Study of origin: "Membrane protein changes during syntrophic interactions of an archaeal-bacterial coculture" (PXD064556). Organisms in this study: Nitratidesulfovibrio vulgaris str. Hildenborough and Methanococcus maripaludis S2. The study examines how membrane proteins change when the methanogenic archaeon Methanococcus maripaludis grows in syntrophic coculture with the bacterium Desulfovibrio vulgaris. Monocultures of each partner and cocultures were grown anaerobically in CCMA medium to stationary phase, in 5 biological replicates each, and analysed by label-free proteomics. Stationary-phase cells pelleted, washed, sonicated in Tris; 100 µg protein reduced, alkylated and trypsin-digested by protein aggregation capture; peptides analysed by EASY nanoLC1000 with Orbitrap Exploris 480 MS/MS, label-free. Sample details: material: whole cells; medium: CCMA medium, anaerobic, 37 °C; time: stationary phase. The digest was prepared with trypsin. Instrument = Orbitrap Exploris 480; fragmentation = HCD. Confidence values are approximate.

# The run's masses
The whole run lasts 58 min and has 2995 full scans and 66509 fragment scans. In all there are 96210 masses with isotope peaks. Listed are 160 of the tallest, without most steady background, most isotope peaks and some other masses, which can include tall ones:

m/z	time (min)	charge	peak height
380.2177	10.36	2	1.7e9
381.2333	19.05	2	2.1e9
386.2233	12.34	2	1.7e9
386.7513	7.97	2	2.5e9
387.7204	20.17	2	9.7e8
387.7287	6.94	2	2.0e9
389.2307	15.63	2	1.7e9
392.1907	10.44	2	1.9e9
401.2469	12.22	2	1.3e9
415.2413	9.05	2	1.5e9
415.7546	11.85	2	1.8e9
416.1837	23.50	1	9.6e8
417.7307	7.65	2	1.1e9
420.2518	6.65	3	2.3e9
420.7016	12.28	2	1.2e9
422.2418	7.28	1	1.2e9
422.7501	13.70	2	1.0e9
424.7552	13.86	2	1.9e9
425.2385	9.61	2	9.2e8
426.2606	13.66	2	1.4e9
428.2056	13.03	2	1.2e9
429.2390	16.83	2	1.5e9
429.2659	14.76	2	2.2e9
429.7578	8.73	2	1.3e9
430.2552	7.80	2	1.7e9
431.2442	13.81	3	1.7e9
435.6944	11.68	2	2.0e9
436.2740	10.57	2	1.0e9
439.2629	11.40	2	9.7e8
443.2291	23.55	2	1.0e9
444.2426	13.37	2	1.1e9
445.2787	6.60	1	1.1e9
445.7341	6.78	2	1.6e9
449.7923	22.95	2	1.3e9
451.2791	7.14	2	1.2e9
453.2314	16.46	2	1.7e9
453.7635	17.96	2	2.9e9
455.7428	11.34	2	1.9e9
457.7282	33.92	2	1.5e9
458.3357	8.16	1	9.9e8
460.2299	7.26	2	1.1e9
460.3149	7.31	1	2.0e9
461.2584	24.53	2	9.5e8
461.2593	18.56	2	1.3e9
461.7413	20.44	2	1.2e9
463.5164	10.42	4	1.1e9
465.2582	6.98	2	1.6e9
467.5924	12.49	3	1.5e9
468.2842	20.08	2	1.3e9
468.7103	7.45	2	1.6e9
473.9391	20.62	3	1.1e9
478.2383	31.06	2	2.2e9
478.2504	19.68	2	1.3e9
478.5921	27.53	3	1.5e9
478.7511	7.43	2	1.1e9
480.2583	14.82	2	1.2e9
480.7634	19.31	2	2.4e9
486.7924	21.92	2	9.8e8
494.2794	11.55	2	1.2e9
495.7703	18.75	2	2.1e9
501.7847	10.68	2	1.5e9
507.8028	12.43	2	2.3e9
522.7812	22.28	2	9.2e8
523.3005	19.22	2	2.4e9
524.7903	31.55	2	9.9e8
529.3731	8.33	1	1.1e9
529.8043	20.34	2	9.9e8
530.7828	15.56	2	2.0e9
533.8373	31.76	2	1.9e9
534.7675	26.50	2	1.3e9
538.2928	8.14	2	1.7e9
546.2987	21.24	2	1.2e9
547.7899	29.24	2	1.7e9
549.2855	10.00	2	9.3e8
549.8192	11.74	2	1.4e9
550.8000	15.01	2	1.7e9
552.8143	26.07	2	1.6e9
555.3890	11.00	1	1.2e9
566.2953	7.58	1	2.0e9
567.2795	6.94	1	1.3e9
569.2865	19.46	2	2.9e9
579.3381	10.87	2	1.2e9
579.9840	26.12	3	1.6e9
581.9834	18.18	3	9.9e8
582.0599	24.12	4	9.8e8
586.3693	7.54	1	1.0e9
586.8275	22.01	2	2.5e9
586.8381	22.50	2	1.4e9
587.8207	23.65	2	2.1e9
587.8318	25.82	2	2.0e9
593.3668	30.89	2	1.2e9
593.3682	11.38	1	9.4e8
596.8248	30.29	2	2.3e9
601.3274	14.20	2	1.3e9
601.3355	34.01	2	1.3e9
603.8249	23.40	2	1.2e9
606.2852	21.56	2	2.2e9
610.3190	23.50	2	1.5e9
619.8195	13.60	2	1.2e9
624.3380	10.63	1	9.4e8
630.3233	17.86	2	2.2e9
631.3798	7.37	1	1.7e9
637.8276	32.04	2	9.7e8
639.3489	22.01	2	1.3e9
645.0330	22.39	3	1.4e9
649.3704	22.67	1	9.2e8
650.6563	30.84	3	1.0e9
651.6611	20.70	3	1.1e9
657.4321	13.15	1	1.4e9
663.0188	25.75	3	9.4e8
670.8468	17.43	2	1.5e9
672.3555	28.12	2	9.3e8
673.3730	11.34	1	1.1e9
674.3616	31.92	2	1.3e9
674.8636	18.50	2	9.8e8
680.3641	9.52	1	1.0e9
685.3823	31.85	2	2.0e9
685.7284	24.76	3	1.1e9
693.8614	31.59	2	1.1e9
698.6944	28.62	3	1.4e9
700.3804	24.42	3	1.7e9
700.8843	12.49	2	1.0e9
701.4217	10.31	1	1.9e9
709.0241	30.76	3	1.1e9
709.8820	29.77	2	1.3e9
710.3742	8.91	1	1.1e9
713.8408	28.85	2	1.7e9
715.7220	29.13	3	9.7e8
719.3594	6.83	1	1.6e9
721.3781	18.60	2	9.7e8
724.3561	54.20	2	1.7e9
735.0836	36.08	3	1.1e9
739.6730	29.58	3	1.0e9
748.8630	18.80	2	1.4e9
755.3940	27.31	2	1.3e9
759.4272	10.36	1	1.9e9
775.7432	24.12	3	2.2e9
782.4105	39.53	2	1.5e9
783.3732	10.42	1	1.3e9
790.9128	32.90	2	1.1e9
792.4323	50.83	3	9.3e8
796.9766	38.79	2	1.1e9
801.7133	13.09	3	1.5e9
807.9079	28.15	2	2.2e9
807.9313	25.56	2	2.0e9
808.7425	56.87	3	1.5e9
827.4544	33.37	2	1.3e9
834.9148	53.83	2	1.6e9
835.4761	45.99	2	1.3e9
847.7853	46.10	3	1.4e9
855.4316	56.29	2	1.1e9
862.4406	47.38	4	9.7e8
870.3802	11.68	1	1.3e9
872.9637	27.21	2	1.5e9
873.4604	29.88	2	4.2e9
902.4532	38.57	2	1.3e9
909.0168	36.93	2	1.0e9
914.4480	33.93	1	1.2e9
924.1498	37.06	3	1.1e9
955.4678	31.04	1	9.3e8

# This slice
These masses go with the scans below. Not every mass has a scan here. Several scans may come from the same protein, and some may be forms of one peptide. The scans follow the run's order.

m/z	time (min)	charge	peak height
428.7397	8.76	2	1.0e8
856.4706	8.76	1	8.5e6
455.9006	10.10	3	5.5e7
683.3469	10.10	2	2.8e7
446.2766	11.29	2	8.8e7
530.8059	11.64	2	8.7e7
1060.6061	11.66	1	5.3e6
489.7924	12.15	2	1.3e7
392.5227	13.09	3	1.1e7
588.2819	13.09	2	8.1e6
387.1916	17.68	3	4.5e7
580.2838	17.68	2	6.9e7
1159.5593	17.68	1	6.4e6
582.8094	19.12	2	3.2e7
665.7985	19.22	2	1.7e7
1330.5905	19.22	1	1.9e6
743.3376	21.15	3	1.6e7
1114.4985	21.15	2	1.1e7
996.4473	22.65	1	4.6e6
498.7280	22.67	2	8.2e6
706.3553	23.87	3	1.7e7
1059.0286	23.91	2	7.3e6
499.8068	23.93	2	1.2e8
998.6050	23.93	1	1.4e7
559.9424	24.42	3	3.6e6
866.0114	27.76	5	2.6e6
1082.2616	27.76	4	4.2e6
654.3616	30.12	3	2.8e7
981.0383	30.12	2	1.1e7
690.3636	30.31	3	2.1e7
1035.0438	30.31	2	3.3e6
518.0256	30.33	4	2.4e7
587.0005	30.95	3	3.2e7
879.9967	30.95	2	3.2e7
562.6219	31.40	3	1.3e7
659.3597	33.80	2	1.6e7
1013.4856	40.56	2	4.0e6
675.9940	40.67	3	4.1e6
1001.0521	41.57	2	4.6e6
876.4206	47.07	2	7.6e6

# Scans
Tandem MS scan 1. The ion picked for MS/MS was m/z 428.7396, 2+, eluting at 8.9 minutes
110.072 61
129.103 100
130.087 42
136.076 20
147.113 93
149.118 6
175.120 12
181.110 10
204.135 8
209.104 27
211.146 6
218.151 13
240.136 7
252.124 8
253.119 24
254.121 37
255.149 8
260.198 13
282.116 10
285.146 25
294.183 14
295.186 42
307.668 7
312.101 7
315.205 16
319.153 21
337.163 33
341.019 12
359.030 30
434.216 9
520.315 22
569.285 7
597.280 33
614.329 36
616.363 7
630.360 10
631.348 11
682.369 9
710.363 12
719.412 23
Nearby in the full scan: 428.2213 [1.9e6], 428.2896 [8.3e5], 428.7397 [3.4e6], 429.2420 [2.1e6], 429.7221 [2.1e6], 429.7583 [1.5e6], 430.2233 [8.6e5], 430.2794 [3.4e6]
Best match: HAQPYLK - confident
Source protein: Cytochrome c nitrite reductase subunit NrfA (nrfA, Q72EF3, Nitratidesulfovibrio vulgaris)
Fragment annotation: 110.072 imm H, 129.103 y1-18, 130.087 y1-17, 136.076 imm Y, 147.113 y1, 181.110 a2, 209.104 b2, 260.198 y2, 319.153 b3-18, 337.163 b3, 434.216 b4, 520.315 y4, 569.285 a5, 597.280 b5, 631.348 y5-17, 682.369 a6, 710.363 b6, 719.412 y6

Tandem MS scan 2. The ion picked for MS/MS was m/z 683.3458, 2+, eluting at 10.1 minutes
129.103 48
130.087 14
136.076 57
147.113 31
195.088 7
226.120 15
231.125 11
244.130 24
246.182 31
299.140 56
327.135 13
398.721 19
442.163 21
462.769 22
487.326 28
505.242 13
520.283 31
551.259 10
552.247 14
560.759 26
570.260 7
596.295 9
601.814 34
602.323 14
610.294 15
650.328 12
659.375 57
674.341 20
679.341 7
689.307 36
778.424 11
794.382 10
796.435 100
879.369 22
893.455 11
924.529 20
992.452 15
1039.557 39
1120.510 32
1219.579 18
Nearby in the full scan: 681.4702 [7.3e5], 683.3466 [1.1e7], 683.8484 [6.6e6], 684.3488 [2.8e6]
Best match: YYDKHGDLQVK - confident
Source protein: Cytochrome c nitrite reductase subunit NrfA (nrfA, Q72EF3, Nitratidesulfovibrio vulgaris)
Fragment annotation: 129.103 y1-18, 130.087 y1-17, 136.076 imm Y, 147.113 y1, 195.088 int. HG, 244.130 int. DK, 246.182 y2, 299.140 a2, 327.135 b2, 398.721 y7^2, 442.163 b3, 462.769 y8^2, 487.326 y4, 520.283 y9^2, 552.247 b4-18, 560.759 b9^2, 570.260 b4, 601.814 y10^2, 610.294 b10^2, 659.375 y6, 674.341 prec-18^2, 689.307 b5-18, 778.424 y7-18, 796.435 y7, 879.369 b7, 924.529 y8, 992.452 b8, 1039.557 y9, 1120.510 b9, 1219.579 b10

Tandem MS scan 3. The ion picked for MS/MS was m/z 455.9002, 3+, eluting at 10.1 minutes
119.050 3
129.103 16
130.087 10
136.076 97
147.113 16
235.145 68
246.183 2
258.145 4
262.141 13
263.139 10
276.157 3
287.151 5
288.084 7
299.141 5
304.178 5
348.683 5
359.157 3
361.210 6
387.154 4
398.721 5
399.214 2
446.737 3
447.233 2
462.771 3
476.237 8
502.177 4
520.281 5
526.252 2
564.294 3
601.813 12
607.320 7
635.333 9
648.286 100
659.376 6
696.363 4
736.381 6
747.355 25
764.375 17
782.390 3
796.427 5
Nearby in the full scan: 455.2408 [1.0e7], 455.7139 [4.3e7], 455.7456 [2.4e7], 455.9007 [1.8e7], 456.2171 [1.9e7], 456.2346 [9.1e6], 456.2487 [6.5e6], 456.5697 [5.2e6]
The same neutral mass as scan 2, in a different charge state and at about the same time. The peaks in common include scan 2's y1, y2, y6, y7, y7^2, y8^2, y9^2 and y10^2.
Best match: YYDKHGDLQVK - confident
Source protein: Cytochrome c nitrite reductase subunit NrfA (nrfA, Q72EF3, Nitratidesulfovibrio vulgaris)
Fragment annotation: 129.103 y1-18, 130.087 y1-17, 136.076 imm Y, 147.113 y1, 246.183 y2, 299.141 a2, 398.721 y7^2, 462.771 y8^2, 520.281 y9^2, 601.813 y10^2, 659.376 y6, 796.427 y7

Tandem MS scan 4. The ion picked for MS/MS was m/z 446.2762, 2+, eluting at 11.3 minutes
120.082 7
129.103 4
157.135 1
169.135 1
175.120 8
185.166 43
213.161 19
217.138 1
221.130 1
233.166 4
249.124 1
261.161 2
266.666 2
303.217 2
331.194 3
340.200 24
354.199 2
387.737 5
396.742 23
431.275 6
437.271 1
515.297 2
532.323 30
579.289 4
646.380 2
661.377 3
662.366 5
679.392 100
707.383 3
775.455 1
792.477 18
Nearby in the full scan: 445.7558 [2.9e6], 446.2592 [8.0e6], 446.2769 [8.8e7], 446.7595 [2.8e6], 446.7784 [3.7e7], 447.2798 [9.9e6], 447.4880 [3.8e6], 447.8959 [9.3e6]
Best match: VLFTQKR - confident
Source protein: Cytochrome c nitrite reductase subunit NrfA (nrfA, Q72EF3, Nitratidesulfovibrio vulgaris)
Fragment annotation: 120.082 imm F, 175.120 y1, 185.166 a2, 213.161 b2, 221.130 int. FT-28, 233.166 int. LF-28, 249.124 int. FT, 261.161 int. LF, 266.666 y4^2, 303.217 y2, 331.194 y5-18^2, 340.200 y5^2, 387.737 y6-18^2, 396.742 y6^2, 431.275 y3, 437.271 prec-18^2, 515.297 y4-17, 532.323 y4, 661.377 y5-18, 662.366 y5-17, 679.392 y5, 775.455 y6-17, 792.477 y6

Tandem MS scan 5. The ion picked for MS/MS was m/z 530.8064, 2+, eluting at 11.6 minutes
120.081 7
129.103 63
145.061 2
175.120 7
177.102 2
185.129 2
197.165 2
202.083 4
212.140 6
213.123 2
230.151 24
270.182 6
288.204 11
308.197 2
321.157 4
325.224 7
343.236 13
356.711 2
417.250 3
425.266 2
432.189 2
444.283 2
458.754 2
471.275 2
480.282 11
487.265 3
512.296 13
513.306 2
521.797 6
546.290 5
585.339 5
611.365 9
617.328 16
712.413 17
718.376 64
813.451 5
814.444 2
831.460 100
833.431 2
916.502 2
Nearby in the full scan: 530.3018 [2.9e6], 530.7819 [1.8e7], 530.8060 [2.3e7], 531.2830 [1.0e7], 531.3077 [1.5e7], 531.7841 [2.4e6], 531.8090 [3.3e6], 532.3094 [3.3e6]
Best match: TKLTAEEIR - confident
Source protein: Cytochrome c nitrite reductase subunit NrfA (nrfA, Q72EF3, Nitratidesulfovibrio vulgaris)
Fragment annotation: 175.120 y1, 212.140 b2-18, 213.123 b2-17, 230.151 b2, 288.204 y2, 325.224 b3-18, 343.236 b3, 417.250 y3, 444.283 b4, 471.275 y8-18^2, 480.282 y8^2, 521.797 prec-18^2, 546.290 y4, 617.328 y5, 718.376 y6, 813.451 y7-18, 831.460 y7
Looks chimeric with: SGGFTVSHLR [z=2] - 145.061 b2, 202.083 b3, 425.266 y3, 512.296 y4, 611.365 y5, 712.413 y6, 916.502 y8

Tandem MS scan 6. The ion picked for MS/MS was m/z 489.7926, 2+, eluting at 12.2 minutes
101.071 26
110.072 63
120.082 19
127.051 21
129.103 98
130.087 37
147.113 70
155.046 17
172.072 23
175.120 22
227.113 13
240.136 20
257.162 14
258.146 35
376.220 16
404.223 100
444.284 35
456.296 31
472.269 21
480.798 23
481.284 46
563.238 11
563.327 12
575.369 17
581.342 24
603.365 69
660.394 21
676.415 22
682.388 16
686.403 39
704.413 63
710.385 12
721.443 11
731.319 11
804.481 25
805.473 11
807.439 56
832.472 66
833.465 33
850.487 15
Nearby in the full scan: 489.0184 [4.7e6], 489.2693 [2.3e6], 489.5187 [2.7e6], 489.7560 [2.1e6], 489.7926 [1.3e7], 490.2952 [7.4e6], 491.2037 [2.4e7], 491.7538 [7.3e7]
Best match: SRVLFTQK - confident
Source protein: Cytochrome c nitrite reductase subunit NrfA (nrfA, Q72EF3, Nitratidesulfovibrio vulgaris)
Fragment annotation: 101.071 imm Q, 120.082 imm F, 129.103 y1-18, 130.087 y1-17, 147.113 y1, 227.113 b2-17, 257.162 y2-18, 258.146 y2-17, 376.220 y3, 456.296 b4, 481.284 prec-17^2, 575.369 a5, 603.365 b5, 676.415 a6, 686.403 b6-18, 704.413 b6, 804.481 a7, 832.472 b7

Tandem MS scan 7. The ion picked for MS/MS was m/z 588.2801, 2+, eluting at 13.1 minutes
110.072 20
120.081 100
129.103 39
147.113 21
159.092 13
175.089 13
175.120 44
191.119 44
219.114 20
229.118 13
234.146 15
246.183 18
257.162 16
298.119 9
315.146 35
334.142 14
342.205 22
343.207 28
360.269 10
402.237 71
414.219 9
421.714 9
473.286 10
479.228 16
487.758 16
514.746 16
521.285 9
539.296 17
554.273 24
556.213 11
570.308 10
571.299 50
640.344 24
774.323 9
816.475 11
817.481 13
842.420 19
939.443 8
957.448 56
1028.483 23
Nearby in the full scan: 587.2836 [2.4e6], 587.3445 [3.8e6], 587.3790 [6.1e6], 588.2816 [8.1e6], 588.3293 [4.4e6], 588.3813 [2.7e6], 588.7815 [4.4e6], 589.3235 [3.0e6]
Best match: FADW[+15.9949]THPASK - fairly confident
Source protein: Cytochrome c nitrite reductase subunit NrfA (nrfA, Q72EF3, Nitratidesulfovibrio vulgaris)
Fragment annotation: 110.072 imm H, 120.081 imm F, 129.103 y1-18, 147.113 y1, 159.092 imm W, 191.119 a2, 219.114 b2, 234.146 y2, 334.142 b3, 402.237 y4, 421.714 y7^2, 479.228 y8^2, 514.746 y9^2, 521.285 y5-18, 539.296 y5, 640.344 y6, 774.323 b6, 842.420 y7, 939.443 y8-18, 957.448 y8, 1028.483 y9

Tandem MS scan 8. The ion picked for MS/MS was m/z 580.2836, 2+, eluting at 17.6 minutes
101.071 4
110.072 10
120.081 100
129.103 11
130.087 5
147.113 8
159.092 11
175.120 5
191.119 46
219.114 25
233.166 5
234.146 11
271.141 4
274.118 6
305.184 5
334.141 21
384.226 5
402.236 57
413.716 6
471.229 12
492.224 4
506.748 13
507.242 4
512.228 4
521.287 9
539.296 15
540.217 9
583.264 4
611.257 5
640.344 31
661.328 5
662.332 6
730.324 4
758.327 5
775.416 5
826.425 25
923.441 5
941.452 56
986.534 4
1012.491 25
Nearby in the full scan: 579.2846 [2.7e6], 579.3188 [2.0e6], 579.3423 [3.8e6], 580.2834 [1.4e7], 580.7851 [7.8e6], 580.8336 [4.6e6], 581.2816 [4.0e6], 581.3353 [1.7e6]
Against scan 7, the neutral mass is about 15.99 Da lighter. Recurring here: that scan's b2, b3, y1, y2, y4, y5 and y6. Moved by the same mass, divided by the ion's charge: that scan's b6 to 758.327, y7 to 826.425, y7^2 to 413.716, y8 to 941.452, y8^2 to 471.229.
Best match: FADWTHPASK - confident
Source protein: Cytochrome c nitrite reductase subunit NrfA (nrfA, Q72EF3, Nitratidesulfovibrio vulgaris)
Fragment annotation: 110.072 imm H, 120.081 imm F, 129.103 y1-18, 130.087 y1-17, 147.113 y1, 159.092 imm W, 191.119 a2, 219.114 b2, 234.146 y2, 305.184 y3, 334.141 b3, 384.226 y4-18, 402.236 y4, 413.716 y7^2, 471.229 y8^2, 506.748 y9^2, 521.287 y5-18, 539.296 y5, 640.344 y6, 758.327 b6, 826.425 y7, 923.441 y8-18, 941.452 y8, 1012.491 y9

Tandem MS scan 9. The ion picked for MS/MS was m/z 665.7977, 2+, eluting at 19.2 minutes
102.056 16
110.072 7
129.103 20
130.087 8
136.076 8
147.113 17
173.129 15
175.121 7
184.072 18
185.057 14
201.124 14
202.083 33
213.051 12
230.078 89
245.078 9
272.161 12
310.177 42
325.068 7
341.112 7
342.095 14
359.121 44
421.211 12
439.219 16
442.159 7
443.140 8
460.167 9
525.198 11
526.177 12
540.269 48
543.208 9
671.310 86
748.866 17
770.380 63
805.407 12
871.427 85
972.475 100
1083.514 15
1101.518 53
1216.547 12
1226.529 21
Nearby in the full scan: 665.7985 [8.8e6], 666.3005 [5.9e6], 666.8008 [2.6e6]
Best match: NDETTVMTEYK - confident
Source protein: Cytochrome c nitrite reductase subunit NrfA (nrfA, Q72EF3, Nitratidesulfovibrio vulgaris)
Fragment annotation: 102.056 imm E, 129.103 y1-18, 130.087 y1-17, 136.076 imm Y, 147.113 y1, 173.129 int. TV-28, 201.124 int. TV, 202.083 a2, 213.051 b2-17, 230.078 b2, 245.078 int. DE, 310.177 y2, 341.112 b3-18, 342.095 b3-17, 359.121 b3, 421.211 y3-18, 439.219 y3, 442.159 b4-18, 443.140 b4-17, 460.167 b4, 540.269 y4, 543.208 b5-18, 671.310 y5, 770.380 y6, 871.427 y7, 972.475 y8, 1083.514 y9-18, 1101.518 y9, 1216.547 y10

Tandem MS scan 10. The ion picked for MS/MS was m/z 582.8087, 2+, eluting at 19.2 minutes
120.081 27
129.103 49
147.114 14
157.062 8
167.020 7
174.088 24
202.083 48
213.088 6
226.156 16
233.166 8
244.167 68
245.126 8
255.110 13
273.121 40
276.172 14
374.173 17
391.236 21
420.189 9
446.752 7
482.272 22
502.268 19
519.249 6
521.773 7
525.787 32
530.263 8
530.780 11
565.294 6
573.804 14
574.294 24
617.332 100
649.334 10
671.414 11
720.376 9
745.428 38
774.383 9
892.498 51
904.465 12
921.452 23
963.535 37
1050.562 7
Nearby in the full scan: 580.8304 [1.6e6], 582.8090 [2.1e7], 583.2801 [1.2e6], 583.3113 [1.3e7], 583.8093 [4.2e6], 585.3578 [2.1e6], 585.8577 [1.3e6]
Best match: NSAFKPEFPK - confident
Source protein: Cytochrome c nitrite reductase subunit NrfA (nrfA, Q72EF3, Nitratidesulfovibrio vulgaris)
Fragment annotation: 120.081 imm F, 129.103 y1-18, 147.114 y1, 174.088 a2, 202.083 b2, 226.156 y2-18, 244.167 y2, 245.126 a3, 255.110 b3-18, 273.121 b3, 276.172 int. FK, 374.173 int. PEF, 391.236 y3, 420.189 b4, 446.752 y7^2, 482.272 y8^2, 502.268 y4-18, 525.787 y9^2, 573.804 prec-18^2, 574.294 prec-17^2, 617.332 y5, 745.428 y6, 774.383 b7, 892.498 y7, 921.452 b8, 963.535 y8, 1050.562 y9

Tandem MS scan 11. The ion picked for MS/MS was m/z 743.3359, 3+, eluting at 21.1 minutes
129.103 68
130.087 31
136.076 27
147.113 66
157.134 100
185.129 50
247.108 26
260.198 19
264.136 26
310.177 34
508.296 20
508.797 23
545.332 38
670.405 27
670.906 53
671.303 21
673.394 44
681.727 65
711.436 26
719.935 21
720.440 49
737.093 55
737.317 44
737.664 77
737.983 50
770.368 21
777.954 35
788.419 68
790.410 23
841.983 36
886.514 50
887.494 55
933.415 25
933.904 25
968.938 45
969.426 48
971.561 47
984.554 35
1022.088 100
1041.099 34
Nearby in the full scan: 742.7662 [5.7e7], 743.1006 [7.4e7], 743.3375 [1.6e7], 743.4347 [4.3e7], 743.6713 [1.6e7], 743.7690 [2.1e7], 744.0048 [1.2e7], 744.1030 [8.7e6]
Against scan 9, the neutral mass is about 897.41 Da heavier. Recurring here: that scan's y1, y2, y5 and y6.
Best match: QYASYERNDETTVMTEYK - fairly confident
Source protein: Cytochrome c nitrite reductase subunit NrfA (nrfA, Q72EF3, Nitratidesulfovibrio vulgaris)
Fragment annotation: 129.103 y1-18, 130.087 y1-17, 136.076 imm Y, 147.113 y1, 264.136 a2, 310.177 y2, 671.303 y5, 737.664 prec-17^3, 770.368 y6, 933.415 y15^2, 968.938 y16^2

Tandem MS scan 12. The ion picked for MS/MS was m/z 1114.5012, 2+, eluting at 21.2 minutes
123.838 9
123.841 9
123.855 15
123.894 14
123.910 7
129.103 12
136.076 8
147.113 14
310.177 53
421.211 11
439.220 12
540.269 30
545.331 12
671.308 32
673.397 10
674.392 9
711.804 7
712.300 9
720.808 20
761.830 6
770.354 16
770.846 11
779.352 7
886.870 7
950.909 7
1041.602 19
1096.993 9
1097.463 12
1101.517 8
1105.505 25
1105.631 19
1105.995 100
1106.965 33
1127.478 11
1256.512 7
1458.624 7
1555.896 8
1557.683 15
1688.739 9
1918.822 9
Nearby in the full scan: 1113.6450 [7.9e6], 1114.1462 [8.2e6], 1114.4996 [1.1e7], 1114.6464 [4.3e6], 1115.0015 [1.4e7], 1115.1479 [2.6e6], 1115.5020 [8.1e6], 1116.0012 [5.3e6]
Same neutral mass as scan 11, in a different charge state and at about the same time. Recurring here: that scan's y1, y2 and y5.
Best match: QYASYERNDETTVMTEYK - fairly confident
Source protein: Cytochrome c nitrite reductase subunit NrfA (nrfA, Q72EF3, Nitratidesulfovibrio vulgaris)
Fragment annotation: 129.103 y1-18, 136.076 imm Y, 147.113 y1, 310.177 y2, 421.211 y3-18, 439.220 y3, 540.269 y4, 671.308 y5, 720.808 b12-18^2, 779.352 b13^2, 886.870 b15-17^2, 950.909 b16-18^2, 1101.517 y9, 1105.995 prec-17^2, 1127.478 b9, 1256.512 b10, 1458.624 b12, 1557.683 b13, 1688.739 b14, 1918.822 b16

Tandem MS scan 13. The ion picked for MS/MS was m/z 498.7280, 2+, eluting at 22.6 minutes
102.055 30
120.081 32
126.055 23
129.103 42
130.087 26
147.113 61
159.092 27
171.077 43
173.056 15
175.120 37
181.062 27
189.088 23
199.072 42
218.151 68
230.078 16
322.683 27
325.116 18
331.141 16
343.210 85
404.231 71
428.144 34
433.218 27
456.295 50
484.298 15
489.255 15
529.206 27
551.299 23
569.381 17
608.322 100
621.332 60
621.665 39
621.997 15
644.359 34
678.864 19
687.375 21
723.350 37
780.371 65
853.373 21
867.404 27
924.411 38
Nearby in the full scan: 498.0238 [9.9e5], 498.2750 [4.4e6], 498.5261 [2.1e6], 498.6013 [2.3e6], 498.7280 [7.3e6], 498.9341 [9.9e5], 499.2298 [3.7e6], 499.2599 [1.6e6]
Best match: ESGDGFWAK - confident
Source protein: Cytochrome c nitrite reductase subunit NrfA (nrfA, Q72EF3, Nitratidesulfovibrio vulgaris)
Fragment annotation: 102.055 a1, 120.081 imm F, 129.103 y1-18, 130.087 y1-17, 147.113 y1, 159.092 imm W, 173.056 int. GD, 189.088 a2, 199.072 b2-18, 218.151 y2, 230.078 int. GDG, 404.231 y3, 428.144 b5-18, 551.299 y4, 608.322 y5, 723.350 y6, 780.371 y7, 867.404 y8
Looks chimeric with: VGDHIDTDAIIPAR [z=3] - 175.120 y1, 343.210 y3, 456.295 y4, 569.381 y5, 853.373 b8, 924.411 b9

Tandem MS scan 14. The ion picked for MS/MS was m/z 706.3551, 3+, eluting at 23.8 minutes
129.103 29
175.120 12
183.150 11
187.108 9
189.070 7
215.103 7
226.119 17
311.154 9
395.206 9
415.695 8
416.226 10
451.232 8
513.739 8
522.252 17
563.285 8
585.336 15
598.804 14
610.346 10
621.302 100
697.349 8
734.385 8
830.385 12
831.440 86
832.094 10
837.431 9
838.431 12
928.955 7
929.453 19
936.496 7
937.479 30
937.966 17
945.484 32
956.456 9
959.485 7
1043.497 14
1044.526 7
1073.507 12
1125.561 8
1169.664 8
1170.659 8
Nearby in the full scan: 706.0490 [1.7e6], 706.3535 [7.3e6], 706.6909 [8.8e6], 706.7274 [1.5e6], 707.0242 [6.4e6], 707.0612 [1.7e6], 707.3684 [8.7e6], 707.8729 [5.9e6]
Best match: GSVPFNKNDNVNPLPEGYR - fairly confident
Source protein: Cytochrome c nitrite reductase subunit NrfA (nrfA, Q72EF3, Nitratidesulfovibrio vulgaris)
Fragment annotation: 175.120 y1, 187.108 int. SV, 226.119 b3-18, 311.154 y5^2, 395.206 y3, 416.226 y7^2, 621.302 y5, 734.385 y6, 831.440 y7, 928.955 y16-17^2, 945.484 y8, 1073.507 b10

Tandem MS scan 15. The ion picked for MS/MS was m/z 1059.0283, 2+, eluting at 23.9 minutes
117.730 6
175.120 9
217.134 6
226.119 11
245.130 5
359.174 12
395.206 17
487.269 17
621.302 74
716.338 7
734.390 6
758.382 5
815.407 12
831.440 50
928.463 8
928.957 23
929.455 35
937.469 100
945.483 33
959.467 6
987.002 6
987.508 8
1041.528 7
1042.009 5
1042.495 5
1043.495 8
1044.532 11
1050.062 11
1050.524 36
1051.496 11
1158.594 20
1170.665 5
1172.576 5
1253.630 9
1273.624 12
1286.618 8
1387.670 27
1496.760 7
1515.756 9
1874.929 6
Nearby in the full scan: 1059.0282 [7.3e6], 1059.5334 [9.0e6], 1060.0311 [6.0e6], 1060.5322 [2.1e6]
Same neutral mass as scan 14, at another charge and at about the same time. Shared peaks include scan 14's y1, y3, y5, y6, y7 and y8.
Best match: GSVPFNKNDNVNPLPEGYR - confident
Source protein: Cytochrome c nitrite reductase subunit NrfA (nrfA, Q72EF3, Nitratidesulfovibrio vulgaris)
Fragment annotation: 175.120 y1, 217.134 int. PF-28, 226.119 b3-18, 245.130 int. PF, 359.174 int. PFN, 395.206 y3, 487.269 int. PFNK, 621.302 y5, 716.338 int. PFNKND, 734.390 y6, 758.382 y13^2, 815.407 y14^2, 831.440 y7, 928.463 y8-17, 928.957 y16-17^2, 929.455 y16-17^2 iso1, 937.469 y16^2, 945.483 y8, 959.467 b9, 987.002 y17^2, 987.508 y17^2 iso1, 1050.524 prec-17^2, 1158.594 y10, 1172.576 b11, 1273.624 y11, 1286.618 b12, 1387.670 y12, 1496.760 b14, 1515.756 y13

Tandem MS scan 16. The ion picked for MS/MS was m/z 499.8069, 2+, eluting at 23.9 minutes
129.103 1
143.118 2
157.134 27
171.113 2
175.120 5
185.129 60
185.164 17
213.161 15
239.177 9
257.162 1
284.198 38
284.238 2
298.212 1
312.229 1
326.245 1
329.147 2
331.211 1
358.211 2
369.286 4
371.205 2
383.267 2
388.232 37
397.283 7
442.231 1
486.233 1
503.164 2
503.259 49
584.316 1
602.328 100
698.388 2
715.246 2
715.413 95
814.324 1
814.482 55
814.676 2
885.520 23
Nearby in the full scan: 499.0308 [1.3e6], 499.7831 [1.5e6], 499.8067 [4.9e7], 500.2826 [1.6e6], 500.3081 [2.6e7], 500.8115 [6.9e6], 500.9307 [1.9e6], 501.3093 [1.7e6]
Best match: LAVLVDGGVR - confident
Source protein: Dehydrogenase, FMN-dependent family (DVU_2784, Q727S1, Nitratidesulfovibrio vulgaris)
Fragment annotation: 143.118 int. AV-28, 157.134 a2, 171.113 int. AV, 175.120 y1, 185.129 b2, 185.164 int. VL-28, 213.161 int. VL, 257.162 y2-17, 284.198 b3, 312.229 int. VLV, 329.147 int. VDGG, 331.211 y3, 358.211 y7^2, 369.286 a4, 371.205 y4-17, 383.267 int. AVLV, 388.232 y4, 397.283 b4, 486.233 y5-17, 503.259 y5, 584.316 y6-18, 602.328 y6, 698.388 y7-17, 715.413 y7, 814.482 y8, 885.520 y9

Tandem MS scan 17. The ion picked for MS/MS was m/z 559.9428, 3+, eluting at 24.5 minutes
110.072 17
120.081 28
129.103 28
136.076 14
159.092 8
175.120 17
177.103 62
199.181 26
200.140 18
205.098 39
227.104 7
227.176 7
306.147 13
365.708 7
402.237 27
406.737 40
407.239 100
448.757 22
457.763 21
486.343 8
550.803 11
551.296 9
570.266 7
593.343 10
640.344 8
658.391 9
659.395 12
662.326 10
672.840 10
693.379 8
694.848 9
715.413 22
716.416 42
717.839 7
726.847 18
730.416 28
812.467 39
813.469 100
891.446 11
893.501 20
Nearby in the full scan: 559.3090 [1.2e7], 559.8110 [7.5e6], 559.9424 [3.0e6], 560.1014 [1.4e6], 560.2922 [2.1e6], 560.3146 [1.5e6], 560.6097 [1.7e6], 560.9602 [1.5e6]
Relative to scan 8, this peptide measures about 518.25 Da heavier. Recurring here: scan 8's y4 and y6. Moved by the same mass, divided by the ion's charge: scan 8's y7^2 to 672.840 (y12^2 here).
Best match: GFEGKFADWTHPASK - fairly confident
Source protein: Cytochrome c nitrite reductase subunit NrfA (nrfA, Q72EF3, Nitratidesulfovibrio vulgaris)
Fragment annotation: 110.072 imm H, 120.081 imm F, 129.103 y1-18, 159.092 imm W, 177.103 a2, 205.098 b2, 306.147 a3, 402.237 y4, 570.266 b10^2, 640.344 y6, 672.840 y12^2
Looks chimeric with: GFTPGGDVVIR [z=2] - 175.120 y1, 486.343 y4, 658.391 y6, 715.413 y7, 812.467 y8

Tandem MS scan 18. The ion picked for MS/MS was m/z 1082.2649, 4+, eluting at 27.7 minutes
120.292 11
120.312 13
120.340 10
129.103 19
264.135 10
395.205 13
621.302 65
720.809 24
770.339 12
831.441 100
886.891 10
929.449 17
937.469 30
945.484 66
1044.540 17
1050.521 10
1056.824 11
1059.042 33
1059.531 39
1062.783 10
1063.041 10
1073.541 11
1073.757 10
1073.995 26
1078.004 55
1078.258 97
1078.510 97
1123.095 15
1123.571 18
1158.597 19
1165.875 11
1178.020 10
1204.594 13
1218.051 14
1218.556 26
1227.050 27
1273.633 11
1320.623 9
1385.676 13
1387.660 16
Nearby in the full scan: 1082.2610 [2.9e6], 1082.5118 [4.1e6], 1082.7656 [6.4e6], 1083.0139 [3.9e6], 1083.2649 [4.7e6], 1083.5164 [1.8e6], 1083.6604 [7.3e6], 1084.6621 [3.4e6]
Relative to scan 14, the neutral mass is about 2208.99 Da heavier. Shared peaks include scan 14's y3, y5, y7 and y8.
Best match: QYASYERNDETTVMTEYKGSVPFNKNDNVNPLPEGYR - fairly confident
Source protein: Cytochrome c nitrite reductase subunit NrfA (nrfA, Q72EF3, Nitratidesulfovibrio vulgaris)
Fragment annotation: 264.135 a2, 395.205 y3, 621.302 y5, 720.809 b12-18^2, 770.339 b13-18^2, 831.441 y7, 886.891 b15-17^2, 937.469 y16^2, 945.484 y8, 1044.540 y9, 1050.521 y19-17^2, 1056.824 b27^3, 1059.042 y19^2, 1078.004 prec-17^4, 1078.258 prec-17^4 iso1, 1078.510 prec-17^4 iso2, 1123.095 y20^2, 1158.597 y10, 1165.875 b30^3, 1204.594 y21^2, 1218.051 b21-18^2, 1218.556 b21-17^2, 1227.050 b21^2, 1273.633 y11, 1387.660 y12

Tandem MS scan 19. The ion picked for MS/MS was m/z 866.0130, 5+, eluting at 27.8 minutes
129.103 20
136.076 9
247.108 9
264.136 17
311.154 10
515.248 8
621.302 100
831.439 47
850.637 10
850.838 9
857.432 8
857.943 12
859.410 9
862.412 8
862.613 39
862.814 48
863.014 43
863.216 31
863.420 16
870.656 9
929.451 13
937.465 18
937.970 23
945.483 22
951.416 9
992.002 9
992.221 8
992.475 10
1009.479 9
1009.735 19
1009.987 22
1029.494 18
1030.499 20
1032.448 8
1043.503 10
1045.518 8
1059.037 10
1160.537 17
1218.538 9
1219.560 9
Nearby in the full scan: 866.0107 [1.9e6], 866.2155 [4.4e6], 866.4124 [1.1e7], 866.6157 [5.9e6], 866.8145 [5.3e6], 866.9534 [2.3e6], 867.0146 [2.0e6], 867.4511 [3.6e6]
The same neutral mass as scan 18, at another charge and at about the same time. Recurring here: that scan's y5, y7, y8, y16^2 and y19^2.
Best match: QYASYERNDETTVMTEYKGSVPFNKNDNVNPLPEGYR - tentative
Source protein: Cytochrome c nitrite reductase subunit NrfA (nrfA, Q72EF3, Nitratidesulfovibrio vulgaris), if the peptide is right
Fragment annotation: 136.076 imm Y, 264.136 a2, 311.154 y5^2, 621.302 y5, 831.439 y7, 862.412 prec-18^5, 862.613 prec-18^5 iso1, 862.814 prec-18^5 iso2, 863.014 prec-18^5 iso3, 937.465 y16^2, 937.970 y16^2 iso1, 945.483 y8, 1032.448 b17-18^2, 1059.037 y19^2, 1218.538 b21-17^2

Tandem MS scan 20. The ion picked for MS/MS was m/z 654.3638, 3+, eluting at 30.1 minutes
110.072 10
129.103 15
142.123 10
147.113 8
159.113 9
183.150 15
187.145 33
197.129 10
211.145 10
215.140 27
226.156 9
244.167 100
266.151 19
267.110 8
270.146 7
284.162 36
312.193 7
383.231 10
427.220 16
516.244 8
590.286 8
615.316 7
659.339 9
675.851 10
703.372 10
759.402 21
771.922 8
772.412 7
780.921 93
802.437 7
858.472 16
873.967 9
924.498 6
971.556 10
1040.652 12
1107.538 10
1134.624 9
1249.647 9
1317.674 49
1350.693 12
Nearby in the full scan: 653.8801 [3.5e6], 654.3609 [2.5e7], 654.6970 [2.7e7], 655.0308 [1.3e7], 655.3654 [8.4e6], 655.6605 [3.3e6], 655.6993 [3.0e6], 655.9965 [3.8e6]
Best match: ITSVPLTDYLVSQGKDPK - confident
Source protein: Cytochrome c nitrite reductase subunit NrfA (nrfA, Q72EF3, Nitratidesulfovibrio vulgaris)
Fragment annotation: 129.103 y1-18, 147.113 y1, 183.150 int. PL-28, 187.145 a2, 197.129 b2-18, 211.145 int. PL, 215.140 b2, 226.156 y2-18, 244.167 y2, 284.162 b3-18, 312.193 int. PLT, 383.231 b4-18, 427.220 int. PLTD, 590.286 int. PLTDY, 675.851 y12^2, 703.372 int. PLTDYL, 759.402 y7, 771.922 y14-18^2, 772.412 y14-17^2, 780.921 y14^2, 858.472 y8, 873.967 y16^2, 924.498 y17^2, 971.556 y9, 1134.624 y10, 1249.647 y11, 1350.693 y12

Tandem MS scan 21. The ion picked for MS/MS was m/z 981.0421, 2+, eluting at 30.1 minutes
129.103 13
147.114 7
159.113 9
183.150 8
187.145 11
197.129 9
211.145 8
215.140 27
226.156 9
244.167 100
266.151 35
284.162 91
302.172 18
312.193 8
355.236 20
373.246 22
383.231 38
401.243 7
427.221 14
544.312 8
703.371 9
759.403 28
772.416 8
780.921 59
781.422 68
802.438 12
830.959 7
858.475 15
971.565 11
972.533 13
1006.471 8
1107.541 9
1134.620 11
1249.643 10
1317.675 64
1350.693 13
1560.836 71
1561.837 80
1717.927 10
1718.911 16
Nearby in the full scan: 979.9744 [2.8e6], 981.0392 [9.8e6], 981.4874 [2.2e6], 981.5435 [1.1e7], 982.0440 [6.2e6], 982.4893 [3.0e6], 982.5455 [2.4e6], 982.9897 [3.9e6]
The same neutral mass as scan 20, at another charge and at about the same time. The peaks in common include scan 20's y2, y7, y8, y9, y10, y11, y12 and y14^2.
Best match: ITSVPLTDYLVSQGKDPK - confident
Source protein: Cytochrome c nitrite reductase subunit NrfA (nrfA, Q72EF3, Nitratidesulfovibrio vulgaris)
Fragment annotation: 129.103 y1-18, 147.114 y1, 183.150 int. PL-28, 187.145 a2, 197.129 b2-18, 211.145 int. PL, 215.140 b2, 226.156 y2-18, 244.167 y2, 284.162 b3-18, 302.172 b3, 312.193 int. PLT, 373.246 a4, 383.231 b4-18, 401.243 b4, 427.221 int. PLTD, 544.312 y5, 703.371 int. PLTDYL, 759.403 y7, 780.921 y14^2, 781.422 y14^2 iso1, 858.475 y8, 971.565 y9, 972.533 prec-17^2, 1134.620 y10, 1249.643 y11, 1350.693 y12, 1560.836 y14, 1561.837 y14 iso1

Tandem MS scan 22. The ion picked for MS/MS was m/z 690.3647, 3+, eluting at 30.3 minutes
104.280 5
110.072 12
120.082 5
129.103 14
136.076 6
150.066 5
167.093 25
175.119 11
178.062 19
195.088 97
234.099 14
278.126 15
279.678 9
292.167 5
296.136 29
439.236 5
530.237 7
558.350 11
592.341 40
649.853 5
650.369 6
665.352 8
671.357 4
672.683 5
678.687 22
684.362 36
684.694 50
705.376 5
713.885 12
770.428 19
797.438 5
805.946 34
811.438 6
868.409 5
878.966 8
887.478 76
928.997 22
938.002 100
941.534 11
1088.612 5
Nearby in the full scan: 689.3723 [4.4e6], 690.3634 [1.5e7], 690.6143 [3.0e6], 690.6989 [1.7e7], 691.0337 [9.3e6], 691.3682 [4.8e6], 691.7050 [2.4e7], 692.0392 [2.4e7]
Best match: GHTYAIQDFLHIDRINR - confident
Source protein: Cytochrome c nitrite reductase subunit NrfA (nrfA, Q72EF3, Nitratidesulfovibrio vulgaris)
Fragment annotation: 110.072 imm H, 120.082 imm F, 136.076 imm Y, 167.093 a2, 175.119 y1, 195.088 b2, 278.126 b3-18, 279.678 y4^2, 296.136 b3, 530.237 b5, 558.350 y4, 592.341 y9^2, 649.853 y10^2, 671.357 y16^3, 684.362 prec-18^3, 684.694 prec-17^3, 705.376 y11-17^2, 713.885 y11^2, 770.428 y12^2, 797.438 y13-17^2, 805.946 y13^2, 878.966 y14-17^2, 887.478 y14^2, 928.997 y15-18^2, 938.002 y15^2

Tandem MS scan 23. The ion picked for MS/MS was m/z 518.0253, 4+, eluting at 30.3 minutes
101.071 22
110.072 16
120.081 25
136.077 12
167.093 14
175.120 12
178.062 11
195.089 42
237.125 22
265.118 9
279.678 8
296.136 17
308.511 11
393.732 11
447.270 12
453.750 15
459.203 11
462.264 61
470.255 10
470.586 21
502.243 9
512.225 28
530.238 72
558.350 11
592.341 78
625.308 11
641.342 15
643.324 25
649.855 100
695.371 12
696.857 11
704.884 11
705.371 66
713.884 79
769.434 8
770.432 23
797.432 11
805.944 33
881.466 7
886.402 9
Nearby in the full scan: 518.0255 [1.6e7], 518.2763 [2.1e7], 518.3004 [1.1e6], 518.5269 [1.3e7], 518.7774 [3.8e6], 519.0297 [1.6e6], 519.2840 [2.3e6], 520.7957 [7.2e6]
The same neutral mass as scan 22, in a different charge state and at about the same time. The peaks in common include scan 22's y1, y4, y4^2, y9^2, y10^2, y11^2, y12^2 and y13^2.
Best match: GHTYAIQDFLHIDRINR - confident
Source protein: Cytochrome c nitrite reductase subunit NrfA (nrfA, Q72EF3, Nitratidesulfovibrio vulgaris)
Fragment annotation: 101.071 imm Q, 110.072 imm H, 120.081 imm F, 136.077 imm Y, 167.093 a2, 175.120 y1, 195.089 b2, 237.125 int. TY-28, 265.118 int. TY, 279.678 y4^2, 296.136 b3, 308.511 y7^3, 393.732 y6^2, 453.750 y7-17^2, 459.203 b4, 462.264 y7^2, 502.243 a5, 512.225 b5-18, 530.238 b5, 558.350 y4, 592.341 y9^2, 625.308 b6-18, 641.342 y10-17^2, 643.324 b6, 649.855 y10^2, 704.884 y11-18^2, 705.371 y11-17^2, 713.884 y11^2, 769.434 y6-17, 770.432 y12^2, 797.432 y13-17^2, 805.944 y13^2, 886.402 b8

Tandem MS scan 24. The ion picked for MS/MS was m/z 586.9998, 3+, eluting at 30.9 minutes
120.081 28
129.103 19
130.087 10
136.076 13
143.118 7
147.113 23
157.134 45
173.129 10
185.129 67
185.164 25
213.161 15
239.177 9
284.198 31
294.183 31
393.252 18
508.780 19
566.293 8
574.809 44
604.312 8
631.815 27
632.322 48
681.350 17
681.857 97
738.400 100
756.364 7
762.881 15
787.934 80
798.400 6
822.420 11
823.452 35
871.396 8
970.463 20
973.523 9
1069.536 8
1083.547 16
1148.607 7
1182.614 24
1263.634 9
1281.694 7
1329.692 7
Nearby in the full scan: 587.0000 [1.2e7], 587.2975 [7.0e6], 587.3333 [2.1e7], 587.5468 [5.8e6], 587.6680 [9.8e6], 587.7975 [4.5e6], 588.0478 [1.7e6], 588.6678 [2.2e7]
Compared with scan 16, this peptide measures about 760.38 Da heavier. The peaks in common include that scan's b2 and b3. Moved by the same mass, divided by the ion's charge: that scan's y4 to 1148.607 (y11 here), y5 to 1263.634 (y12 here), y7^2 to 738.400 (y14^2 here).
Best match: LAVLVDGGVRDGVDVFK - confident
Source protein: Dehydrogenase, FMN-dependent family (DVU_2784, Q727S1, Nitratidesulfovibrio vulgaris)
Fragment annotation: 120.081 imm F, 129.103 y1-18, 130.087 y1-17, 147.113 y1, 157.134 a2, 185.129 b2, 185.164 int. VL-28, 213.161 int. VL, 284.198 b3, 294.183 y2, 393.252 y3, 508.780 y9-18^2, 566.293 y11-17^2, 574.809 y11^2, 632.322 y12^2, 681.857 y13^2, 738.400 y14^2, 787.934 y15^2, 823.452 y16^2, 1148.607 y11, 1263.634 y12

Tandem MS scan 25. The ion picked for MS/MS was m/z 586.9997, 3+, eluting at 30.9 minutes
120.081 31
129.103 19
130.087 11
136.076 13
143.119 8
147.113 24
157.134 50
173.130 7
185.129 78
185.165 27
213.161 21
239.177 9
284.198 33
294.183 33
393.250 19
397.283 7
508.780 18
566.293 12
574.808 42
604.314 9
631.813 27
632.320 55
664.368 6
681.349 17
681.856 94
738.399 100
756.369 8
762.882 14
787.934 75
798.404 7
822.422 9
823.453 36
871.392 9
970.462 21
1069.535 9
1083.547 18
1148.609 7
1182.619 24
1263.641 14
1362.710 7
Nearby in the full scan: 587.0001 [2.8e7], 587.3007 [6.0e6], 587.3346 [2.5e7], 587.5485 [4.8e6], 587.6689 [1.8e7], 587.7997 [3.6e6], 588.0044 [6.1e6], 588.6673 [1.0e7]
Same precursor as scan 24 and at about the same time. Shared peaks include scan 24's y11, y11^2, y12, y12^2, y13^2, y14^2, y15^2 and y16^2.
Best match: LAVLVDGGVRDGVDVFK - confident
Source protein: Dehydrogenase, FMN-dependent family (DVU_2784, Q727S1, Nitratidesulfovibrio vulgaris)
Fragment annotation: 120.081 imm F, 129.103 y1-18, 130.087 y1-17, 147.113 y1, 157.134 a2, 185.129 b2, 185.165 int. VL-28, 213.161 int. VL, 284.198 b3, 294.183 y2, 393.250 y3, 397.283 b4, 508.780 y9-18^2, 566.293 y11-17^2, 574.808 y11^2, 632.320 y12^2, 664.368 y6, 681.856 y13^2, 738.399 y14^2, 787.934 y15^2, 823.453 y16^2, 1148.609 y11, 1263.641 y12, 1362.710 y13

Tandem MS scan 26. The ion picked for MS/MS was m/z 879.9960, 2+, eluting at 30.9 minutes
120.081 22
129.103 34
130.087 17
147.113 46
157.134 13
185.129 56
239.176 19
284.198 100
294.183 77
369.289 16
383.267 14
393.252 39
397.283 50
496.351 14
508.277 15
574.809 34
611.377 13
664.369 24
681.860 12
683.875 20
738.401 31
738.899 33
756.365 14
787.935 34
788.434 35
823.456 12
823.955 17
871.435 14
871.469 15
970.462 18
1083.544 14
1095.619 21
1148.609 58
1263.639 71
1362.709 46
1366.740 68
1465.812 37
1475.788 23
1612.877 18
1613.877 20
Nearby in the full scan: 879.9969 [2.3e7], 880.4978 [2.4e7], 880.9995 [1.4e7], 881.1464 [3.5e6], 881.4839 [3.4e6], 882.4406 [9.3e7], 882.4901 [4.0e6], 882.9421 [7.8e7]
Same neutral mass as scan 24, in a different charge state and at about the same time. The peaks in common include that scan's y3, y11, y11^2, y12, y13^2, y14^2, y15^2 and y16^2.
Best match: LAVLVDGGVRDGVDVFK - confident
Source protein: Dehydrogenase, FMN-dependent family (DVU_2784, Q727S1, Nitratidesulfovibrio vulgaris)
Fragment annotation: 120.081 imm F, 129.103 y1-18, 130.087 y1-17, 147.113 y1, 157.134 a2, 185.129 b2, 284.198 b3, 294.183 y2, 369.289 a4, 383.267 int. AVLV, 393.252 y3, 397.283 b4, 496.351 b5, 508.277 y4, 574.809 y11^2, 611.377 b6, 664.369 y6, 681.860 y13^2, 683.875 b14^2, 738.401 y14^2, 738.899 y14^2 iso1, 787.935 y15^2, 788.434 y15^2 iso1, 823.456 y16^2, 823.955 y16^2 iso1, 1095.619 b11, 1148.609 y11, 1263.639 y12, 1362.709 y13, 1366.740 b14, 1465.812 b15, 1475.788 y14, 1612.877 b16, 1613.877 b16 iso1

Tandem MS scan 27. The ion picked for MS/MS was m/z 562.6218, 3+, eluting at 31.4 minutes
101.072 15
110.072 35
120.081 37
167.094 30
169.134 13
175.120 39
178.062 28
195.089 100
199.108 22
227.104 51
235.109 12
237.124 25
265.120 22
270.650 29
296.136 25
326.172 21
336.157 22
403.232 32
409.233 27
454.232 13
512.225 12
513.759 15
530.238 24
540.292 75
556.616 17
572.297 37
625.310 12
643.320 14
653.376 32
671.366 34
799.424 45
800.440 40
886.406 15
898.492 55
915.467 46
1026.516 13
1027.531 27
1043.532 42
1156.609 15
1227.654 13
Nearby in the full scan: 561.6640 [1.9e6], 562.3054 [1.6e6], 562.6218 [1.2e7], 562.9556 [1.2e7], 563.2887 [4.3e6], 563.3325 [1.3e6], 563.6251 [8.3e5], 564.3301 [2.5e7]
Compared with scan 23, the neutral mass is about 383.23 Da lighter. Recurring here: scan 23's b2, b3, b5, b6, b8 and y1. Shifted by that mass, divided by the ion's charge: scan 23's y7^2 to 270.650 (y4^2 here).
Best match: GHTYAIQDFLHIDR - confident
Source protein: Cytochrome c nitrite reductase subunit NrfA (nrfA, Q72EF3, Nitratidesulfovibrio vulgaris)
Fragment annotation: 101.072 imm Q, 110.072 imm H, 120.081 imm F, 167.094 a2, 175.120 y1, 195.089 b2, 235.109 int. YA, 237.124 int. TY-28, 265.120 int. TY, 270.650 y4^2, 296.136 b3, 336.157 int. TYA, 403.232 y3, 512.225 b5-18, 513.759 y8-17^2, 530.238 b5, 540.292 y4, 556.616 prec-18^3, 625.310 b6-18, 643.320 b6, 653.376 y5, 800.440 y6, 886.406 b8, 915.467 y7, 1043.532 y8, 1156.609 y9, 1227.654 y10

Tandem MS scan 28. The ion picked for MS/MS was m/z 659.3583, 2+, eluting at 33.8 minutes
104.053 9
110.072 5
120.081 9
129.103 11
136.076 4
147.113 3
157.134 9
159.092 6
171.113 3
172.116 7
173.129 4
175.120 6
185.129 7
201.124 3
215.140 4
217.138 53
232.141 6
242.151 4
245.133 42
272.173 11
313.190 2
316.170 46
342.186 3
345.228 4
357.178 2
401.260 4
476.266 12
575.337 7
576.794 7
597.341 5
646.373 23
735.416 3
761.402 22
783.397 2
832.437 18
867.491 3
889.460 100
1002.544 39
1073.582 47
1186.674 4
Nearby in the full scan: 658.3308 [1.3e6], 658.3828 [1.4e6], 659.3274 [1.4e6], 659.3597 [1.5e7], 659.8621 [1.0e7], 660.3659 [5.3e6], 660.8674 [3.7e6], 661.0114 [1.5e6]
Best match: MLALGADAVMIGR - confident
Source protein: Dehydrogenase, FMN-dependent family (DVU_2784, Q727S1, Nitratidesulfovibrio vulgaris)
Fragment annotation: 104.053 imm M, 157.134 int. LA-28, 171.113 int. LG, 175.120 y1, 185.129 int. LA, 217.138 a2, 232.141 y2, 242.151 int. ALG, 245.133 b2, 313.190 int. ALGA, 316.170 b3, 345.228 y3, 357.178 int. LGAD, 476.266 y4, 575.337 y5, 646.373 y6, 761.402 y7, 832.437 y8, 889.460 y9, 1002.544 y10, 1073.582 y11, 1186.674 y12

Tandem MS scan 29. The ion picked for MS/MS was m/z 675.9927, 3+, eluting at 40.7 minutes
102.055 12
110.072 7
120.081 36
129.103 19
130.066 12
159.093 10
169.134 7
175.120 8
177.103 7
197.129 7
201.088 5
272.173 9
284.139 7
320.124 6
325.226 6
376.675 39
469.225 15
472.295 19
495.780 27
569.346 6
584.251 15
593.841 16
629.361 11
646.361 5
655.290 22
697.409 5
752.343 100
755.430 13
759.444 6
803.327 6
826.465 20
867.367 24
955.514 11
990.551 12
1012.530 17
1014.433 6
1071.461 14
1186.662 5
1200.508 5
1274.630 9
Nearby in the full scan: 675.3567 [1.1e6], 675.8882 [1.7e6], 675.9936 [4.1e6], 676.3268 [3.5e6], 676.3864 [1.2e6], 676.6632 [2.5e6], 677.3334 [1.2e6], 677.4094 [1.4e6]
Best match: KPVFPWAEGFDPADMYR - confident
Source protein: Cytochrome c nitrite reductase subunit NrfA (nrfA, Q72EF3, Nitratidesulfovibrio vulgaris)
Fragment annotation: 102.055 imm E, 120.081 imm F, 159.093 imm W, 169.134 int. PV-28, 175.120 y1, 197.129 int. PV, 201.088 int. AE, 284.139 int. PW, 320.124 int. GFD, 325.226 b3, 376.675 y6^2, 469.225 y3, 472.295 b4, 569.346 b5, 584.251 y4, 655.290 y5, 752.343 y6, 755.430 b6, 826.465 b7, 867.367 y7, 955.514 b8, 1012.530 b9, 1014.433 y8, 1071.461 y9, 1200.508 y10, 1274.630 b11

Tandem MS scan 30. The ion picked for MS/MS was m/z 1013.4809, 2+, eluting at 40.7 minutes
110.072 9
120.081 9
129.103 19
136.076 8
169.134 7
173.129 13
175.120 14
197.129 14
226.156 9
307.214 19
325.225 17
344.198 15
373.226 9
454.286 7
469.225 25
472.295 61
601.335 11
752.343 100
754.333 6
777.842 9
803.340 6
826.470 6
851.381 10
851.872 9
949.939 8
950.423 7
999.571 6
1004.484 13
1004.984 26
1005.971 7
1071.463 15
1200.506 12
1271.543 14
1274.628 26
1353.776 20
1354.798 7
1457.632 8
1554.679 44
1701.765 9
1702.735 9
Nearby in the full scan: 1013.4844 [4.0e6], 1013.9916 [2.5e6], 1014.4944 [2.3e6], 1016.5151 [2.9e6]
The same neutral mass as scan 29, in a different charge state and at about the same time. Recurring here: scan 29's b4, b7, b11, y1, y3, y6, y9 and y10.
Best match: KPVFPWAEGFDPADMYR - confident
Source protein: Cytochrome c nitrite reductase subunit NrfA (nrfA, Q72EF3, Nitratidesulfovibrio vulgaris)
Fragment annotation: 120.081 imm F, 136.076 imm Y, 169.134 int. PV-28, 175.120 y1, 197.129 int. PV, 226.156 b2, 307.214 b3-18, 325.225 b3, 344.198 int. PVF, 454.286 b4-18, 469.225 y3, 472.295 b4, 752.343 y6, 777.842 y13^2, 826.470 b7, 851.381 y14^2, 1004.484 prec-18^2, 1004.984 prec-18^2 iso1, 1071.463 y9, 1200.506 y10, 1271.543 y11, 1274.628 b11, 1457.632 y12, 1554.679 y13

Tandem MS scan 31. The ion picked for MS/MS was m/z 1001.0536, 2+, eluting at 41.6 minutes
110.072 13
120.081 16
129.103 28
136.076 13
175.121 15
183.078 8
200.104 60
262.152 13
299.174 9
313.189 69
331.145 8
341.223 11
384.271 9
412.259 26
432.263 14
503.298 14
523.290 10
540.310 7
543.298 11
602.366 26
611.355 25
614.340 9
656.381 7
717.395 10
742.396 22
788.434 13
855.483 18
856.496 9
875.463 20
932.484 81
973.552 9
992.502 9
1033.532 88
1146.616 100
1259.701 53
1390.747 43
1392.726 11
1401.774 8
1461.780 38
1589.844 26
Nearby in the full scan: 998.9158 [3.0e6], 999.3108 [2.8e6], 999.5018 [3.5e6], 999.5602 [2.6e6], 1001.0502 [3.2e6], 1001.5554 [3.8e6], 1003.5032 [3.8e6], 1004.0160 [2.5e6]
Best match: AQLVQAMILTGSADVAGISR - confident
Source protein: Dehydrogenase, FMN-dependent family (DVU_2784, Q727S1, Nitratidesulfovibrio vulgaris)
Fragment annotation: 175.121 y1, 183.078 b2-17, 200.104 b2, 262.152 y2, 299.174 int. VQA, 313.189 b3, 331.145 int. QAM, 341.223 int. QLV, 412.259 b4, 432.263 y4, 503.298 y5, 523.290 b5-17, 602.366 y6, 611.355 b6, 717.395 y7, 742.396 b7, 788.434 y8, 855.483 b8, 875.463 y9, 932.484 y10, 1033.532 y11, 1146.616 y12, 1259.701 y13, 1390.747 y14, 1461.780 y15, 1589.844 y16

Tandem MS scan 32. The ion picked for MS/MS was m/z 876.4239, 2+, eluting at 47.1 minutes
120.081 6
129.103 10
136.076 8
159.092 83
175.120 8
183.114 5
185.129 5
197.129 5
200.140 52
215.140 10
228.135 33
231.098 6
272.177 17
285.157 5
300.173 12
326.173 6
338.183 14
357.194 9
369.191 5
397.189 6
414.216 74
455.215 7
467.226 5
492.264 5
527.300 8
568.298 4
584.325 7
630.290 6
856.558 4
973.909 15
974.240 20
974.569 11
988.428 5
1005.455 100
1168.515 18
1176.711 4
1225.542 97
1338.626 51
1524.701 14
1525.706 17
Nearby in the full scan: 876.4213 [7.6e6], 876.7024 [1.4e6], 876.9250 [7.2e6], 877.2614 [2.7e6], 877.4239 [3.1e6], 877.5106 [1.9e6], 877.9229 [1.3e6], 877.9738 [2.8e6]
Best match: NLWLGYPFMYEYR - confident
Source protein: Cytochrome c nitrite reductase subunit NrfA (nrfA, Q72EF3, Nitratidesulfovibrio vulgaris)
Fragment annotation: 120.081 imm F, 136.076 imm Y, 159.092 imm W, 175.120 y1, 200.140 a2, 228.135 b2, 272.177 int. LW-28, 300.173 int. LW, 338.183 y2, 357.194 int. WLG, 397.189 b3-17, 414.216 b3, 467.226 y3, 527.300 b4, 584.325 b5, 630.290 y4, 988.428 y7-17, 1005.455 y7, 1168.515 y8, 1225.542 y9, 1338.626 y10, 1524.701 y11, 1525.706 y11 iso1

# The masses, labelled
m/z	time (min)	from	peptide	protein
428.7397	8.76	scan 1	HAQPYLK	nrfA
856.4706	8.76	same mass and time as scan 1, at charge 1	HAQPYLK	nrfA
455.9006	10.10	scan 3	YYDKHGDLQVK	nrfA
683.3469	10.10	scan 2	YYDKHGDLQVK	nrfA
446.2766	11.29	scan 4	VLFTQKR	nrfA
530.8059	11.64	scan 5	TKLTAEEIR	nrfA
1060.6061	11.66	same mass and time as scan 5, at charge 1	TKLTAEEIR	nrfA
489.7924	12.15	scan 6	SRVLFTQK	nrfA
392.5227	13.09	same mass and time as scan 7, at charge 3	FADW[+15.9949]THPASK	nrfA
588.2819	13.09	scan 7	FADW[+15.9949]THPASK	nrfA
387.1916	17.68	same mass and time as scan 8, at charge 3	FADWTHPASK	nrfA
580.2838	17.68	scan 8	FADWTHPASK	nrfA
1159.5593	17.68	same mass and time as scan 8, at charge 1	FADWTHPASK	nrfA
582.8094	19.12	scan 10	NSAFKPEFPK	nrfA
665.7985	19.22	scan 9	NDETTVMTEYK	nrfA
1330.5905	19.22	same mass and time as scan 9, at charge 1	NDETTVMTEYK	nrfA
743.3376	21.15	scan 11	QYASYERNDETTVMTEYK	nrfA
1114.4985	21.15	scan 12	QYASYERNDETTVMTEYK	nrfA
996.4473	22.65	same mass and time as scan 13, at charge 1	ESGDGFWAK	nrfA
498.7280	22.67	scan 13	ESGDGFWAK	nrfA
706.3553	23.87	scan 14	GSVPFNKNDNVNPLPEGYR	nrfA
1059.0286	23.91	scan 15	GSVPFNKNDNVNPLPEGYR	nrfA
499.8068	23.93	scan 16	LAVLVDGGVR	Dehydrogenase, FMN-dependent family (Q727S1)
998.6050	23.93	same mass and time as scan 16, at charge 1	LAVLVDGGVR	Dehydrogenase, FMN-dependent family (Q727S1)
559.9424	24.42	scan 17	GFEGKFADWTHPASK	nrfA
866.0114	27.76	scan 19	QYASYERNDETTVMTEYKGSVPFNKNDNVNPLPEGYR (uncertain)	nrfA, if the peptide is right
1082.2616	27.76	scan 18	QYASYERNDETTVMTEYKGSVPFNKNDNVNPLPEGYR	nrfA
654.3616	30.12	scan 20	ITSVPLTDYLVSQGKDPK	nrfA
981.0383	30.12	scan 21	ITSVPLTDYLVSQGKDPK	nrfA
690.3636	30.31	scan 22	GHTYAIQDFLHIDRINR	nrfA
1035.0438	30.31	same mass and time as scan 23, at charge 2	GHTYAIQDFLHIDRINR	nrfA
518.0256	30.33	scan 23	GHTYAIQDFLHIDRINR	nrfA
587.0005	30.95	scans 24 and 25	LAVLVDGGVRDGVDVFK	Dehydrogenase, FMN-dependent family (Q727S1)
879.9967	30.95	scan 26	LAVLVDGGVRDGVDVFK	Dehydrogenase, FMN-dependent family (Q727S1)
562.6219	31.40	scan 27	GHTYAIQDFLHIDR	nrfA
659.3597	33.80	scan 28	MLALGADAVMIGR	Dehydrogenase, FMN-dependent family (Q727S1)
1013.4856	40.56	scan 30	KPVFPWAEGFDPADMYR	nrfA
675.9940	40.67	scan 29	KPVFPWAEGFDPADMYR	nrfA
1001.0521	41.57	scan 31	AQLVQAMILTGSADVAGISR	Dehydrogenase, FMN-dependent family (Q727S1)
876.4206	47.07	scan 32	NLWLGYPFMYEYR	nrfA

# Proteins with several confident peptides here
- Scans 1, 2, 3, 4, 5, 6, 7, 8, 9, 10, 11, 12, 13, 14, 15, 17, 18, 20, 21, 22, 23, 27, 29, 30 and 32: 18 peptides of Cytochrome c nitrite reductase subunit NrfA (nrfA, Q72EF3, Nitratidesulfovibrio vulgaris). These scans cover residues 41-116, 120-136, 161-169, 200-217, 248-290 and 363-371 of its 524 residues. Scan 19 may belong here too.
- Scans 16, 24, 25, 26, 28 and 31: 4 peptides of Dehydrogenase, FMN-dependent family (DVU_2784, Q727S1, Nitratidesulfovibrio vulgaris). These scans cover residues 263-292 and 315-334 of its 341 residues.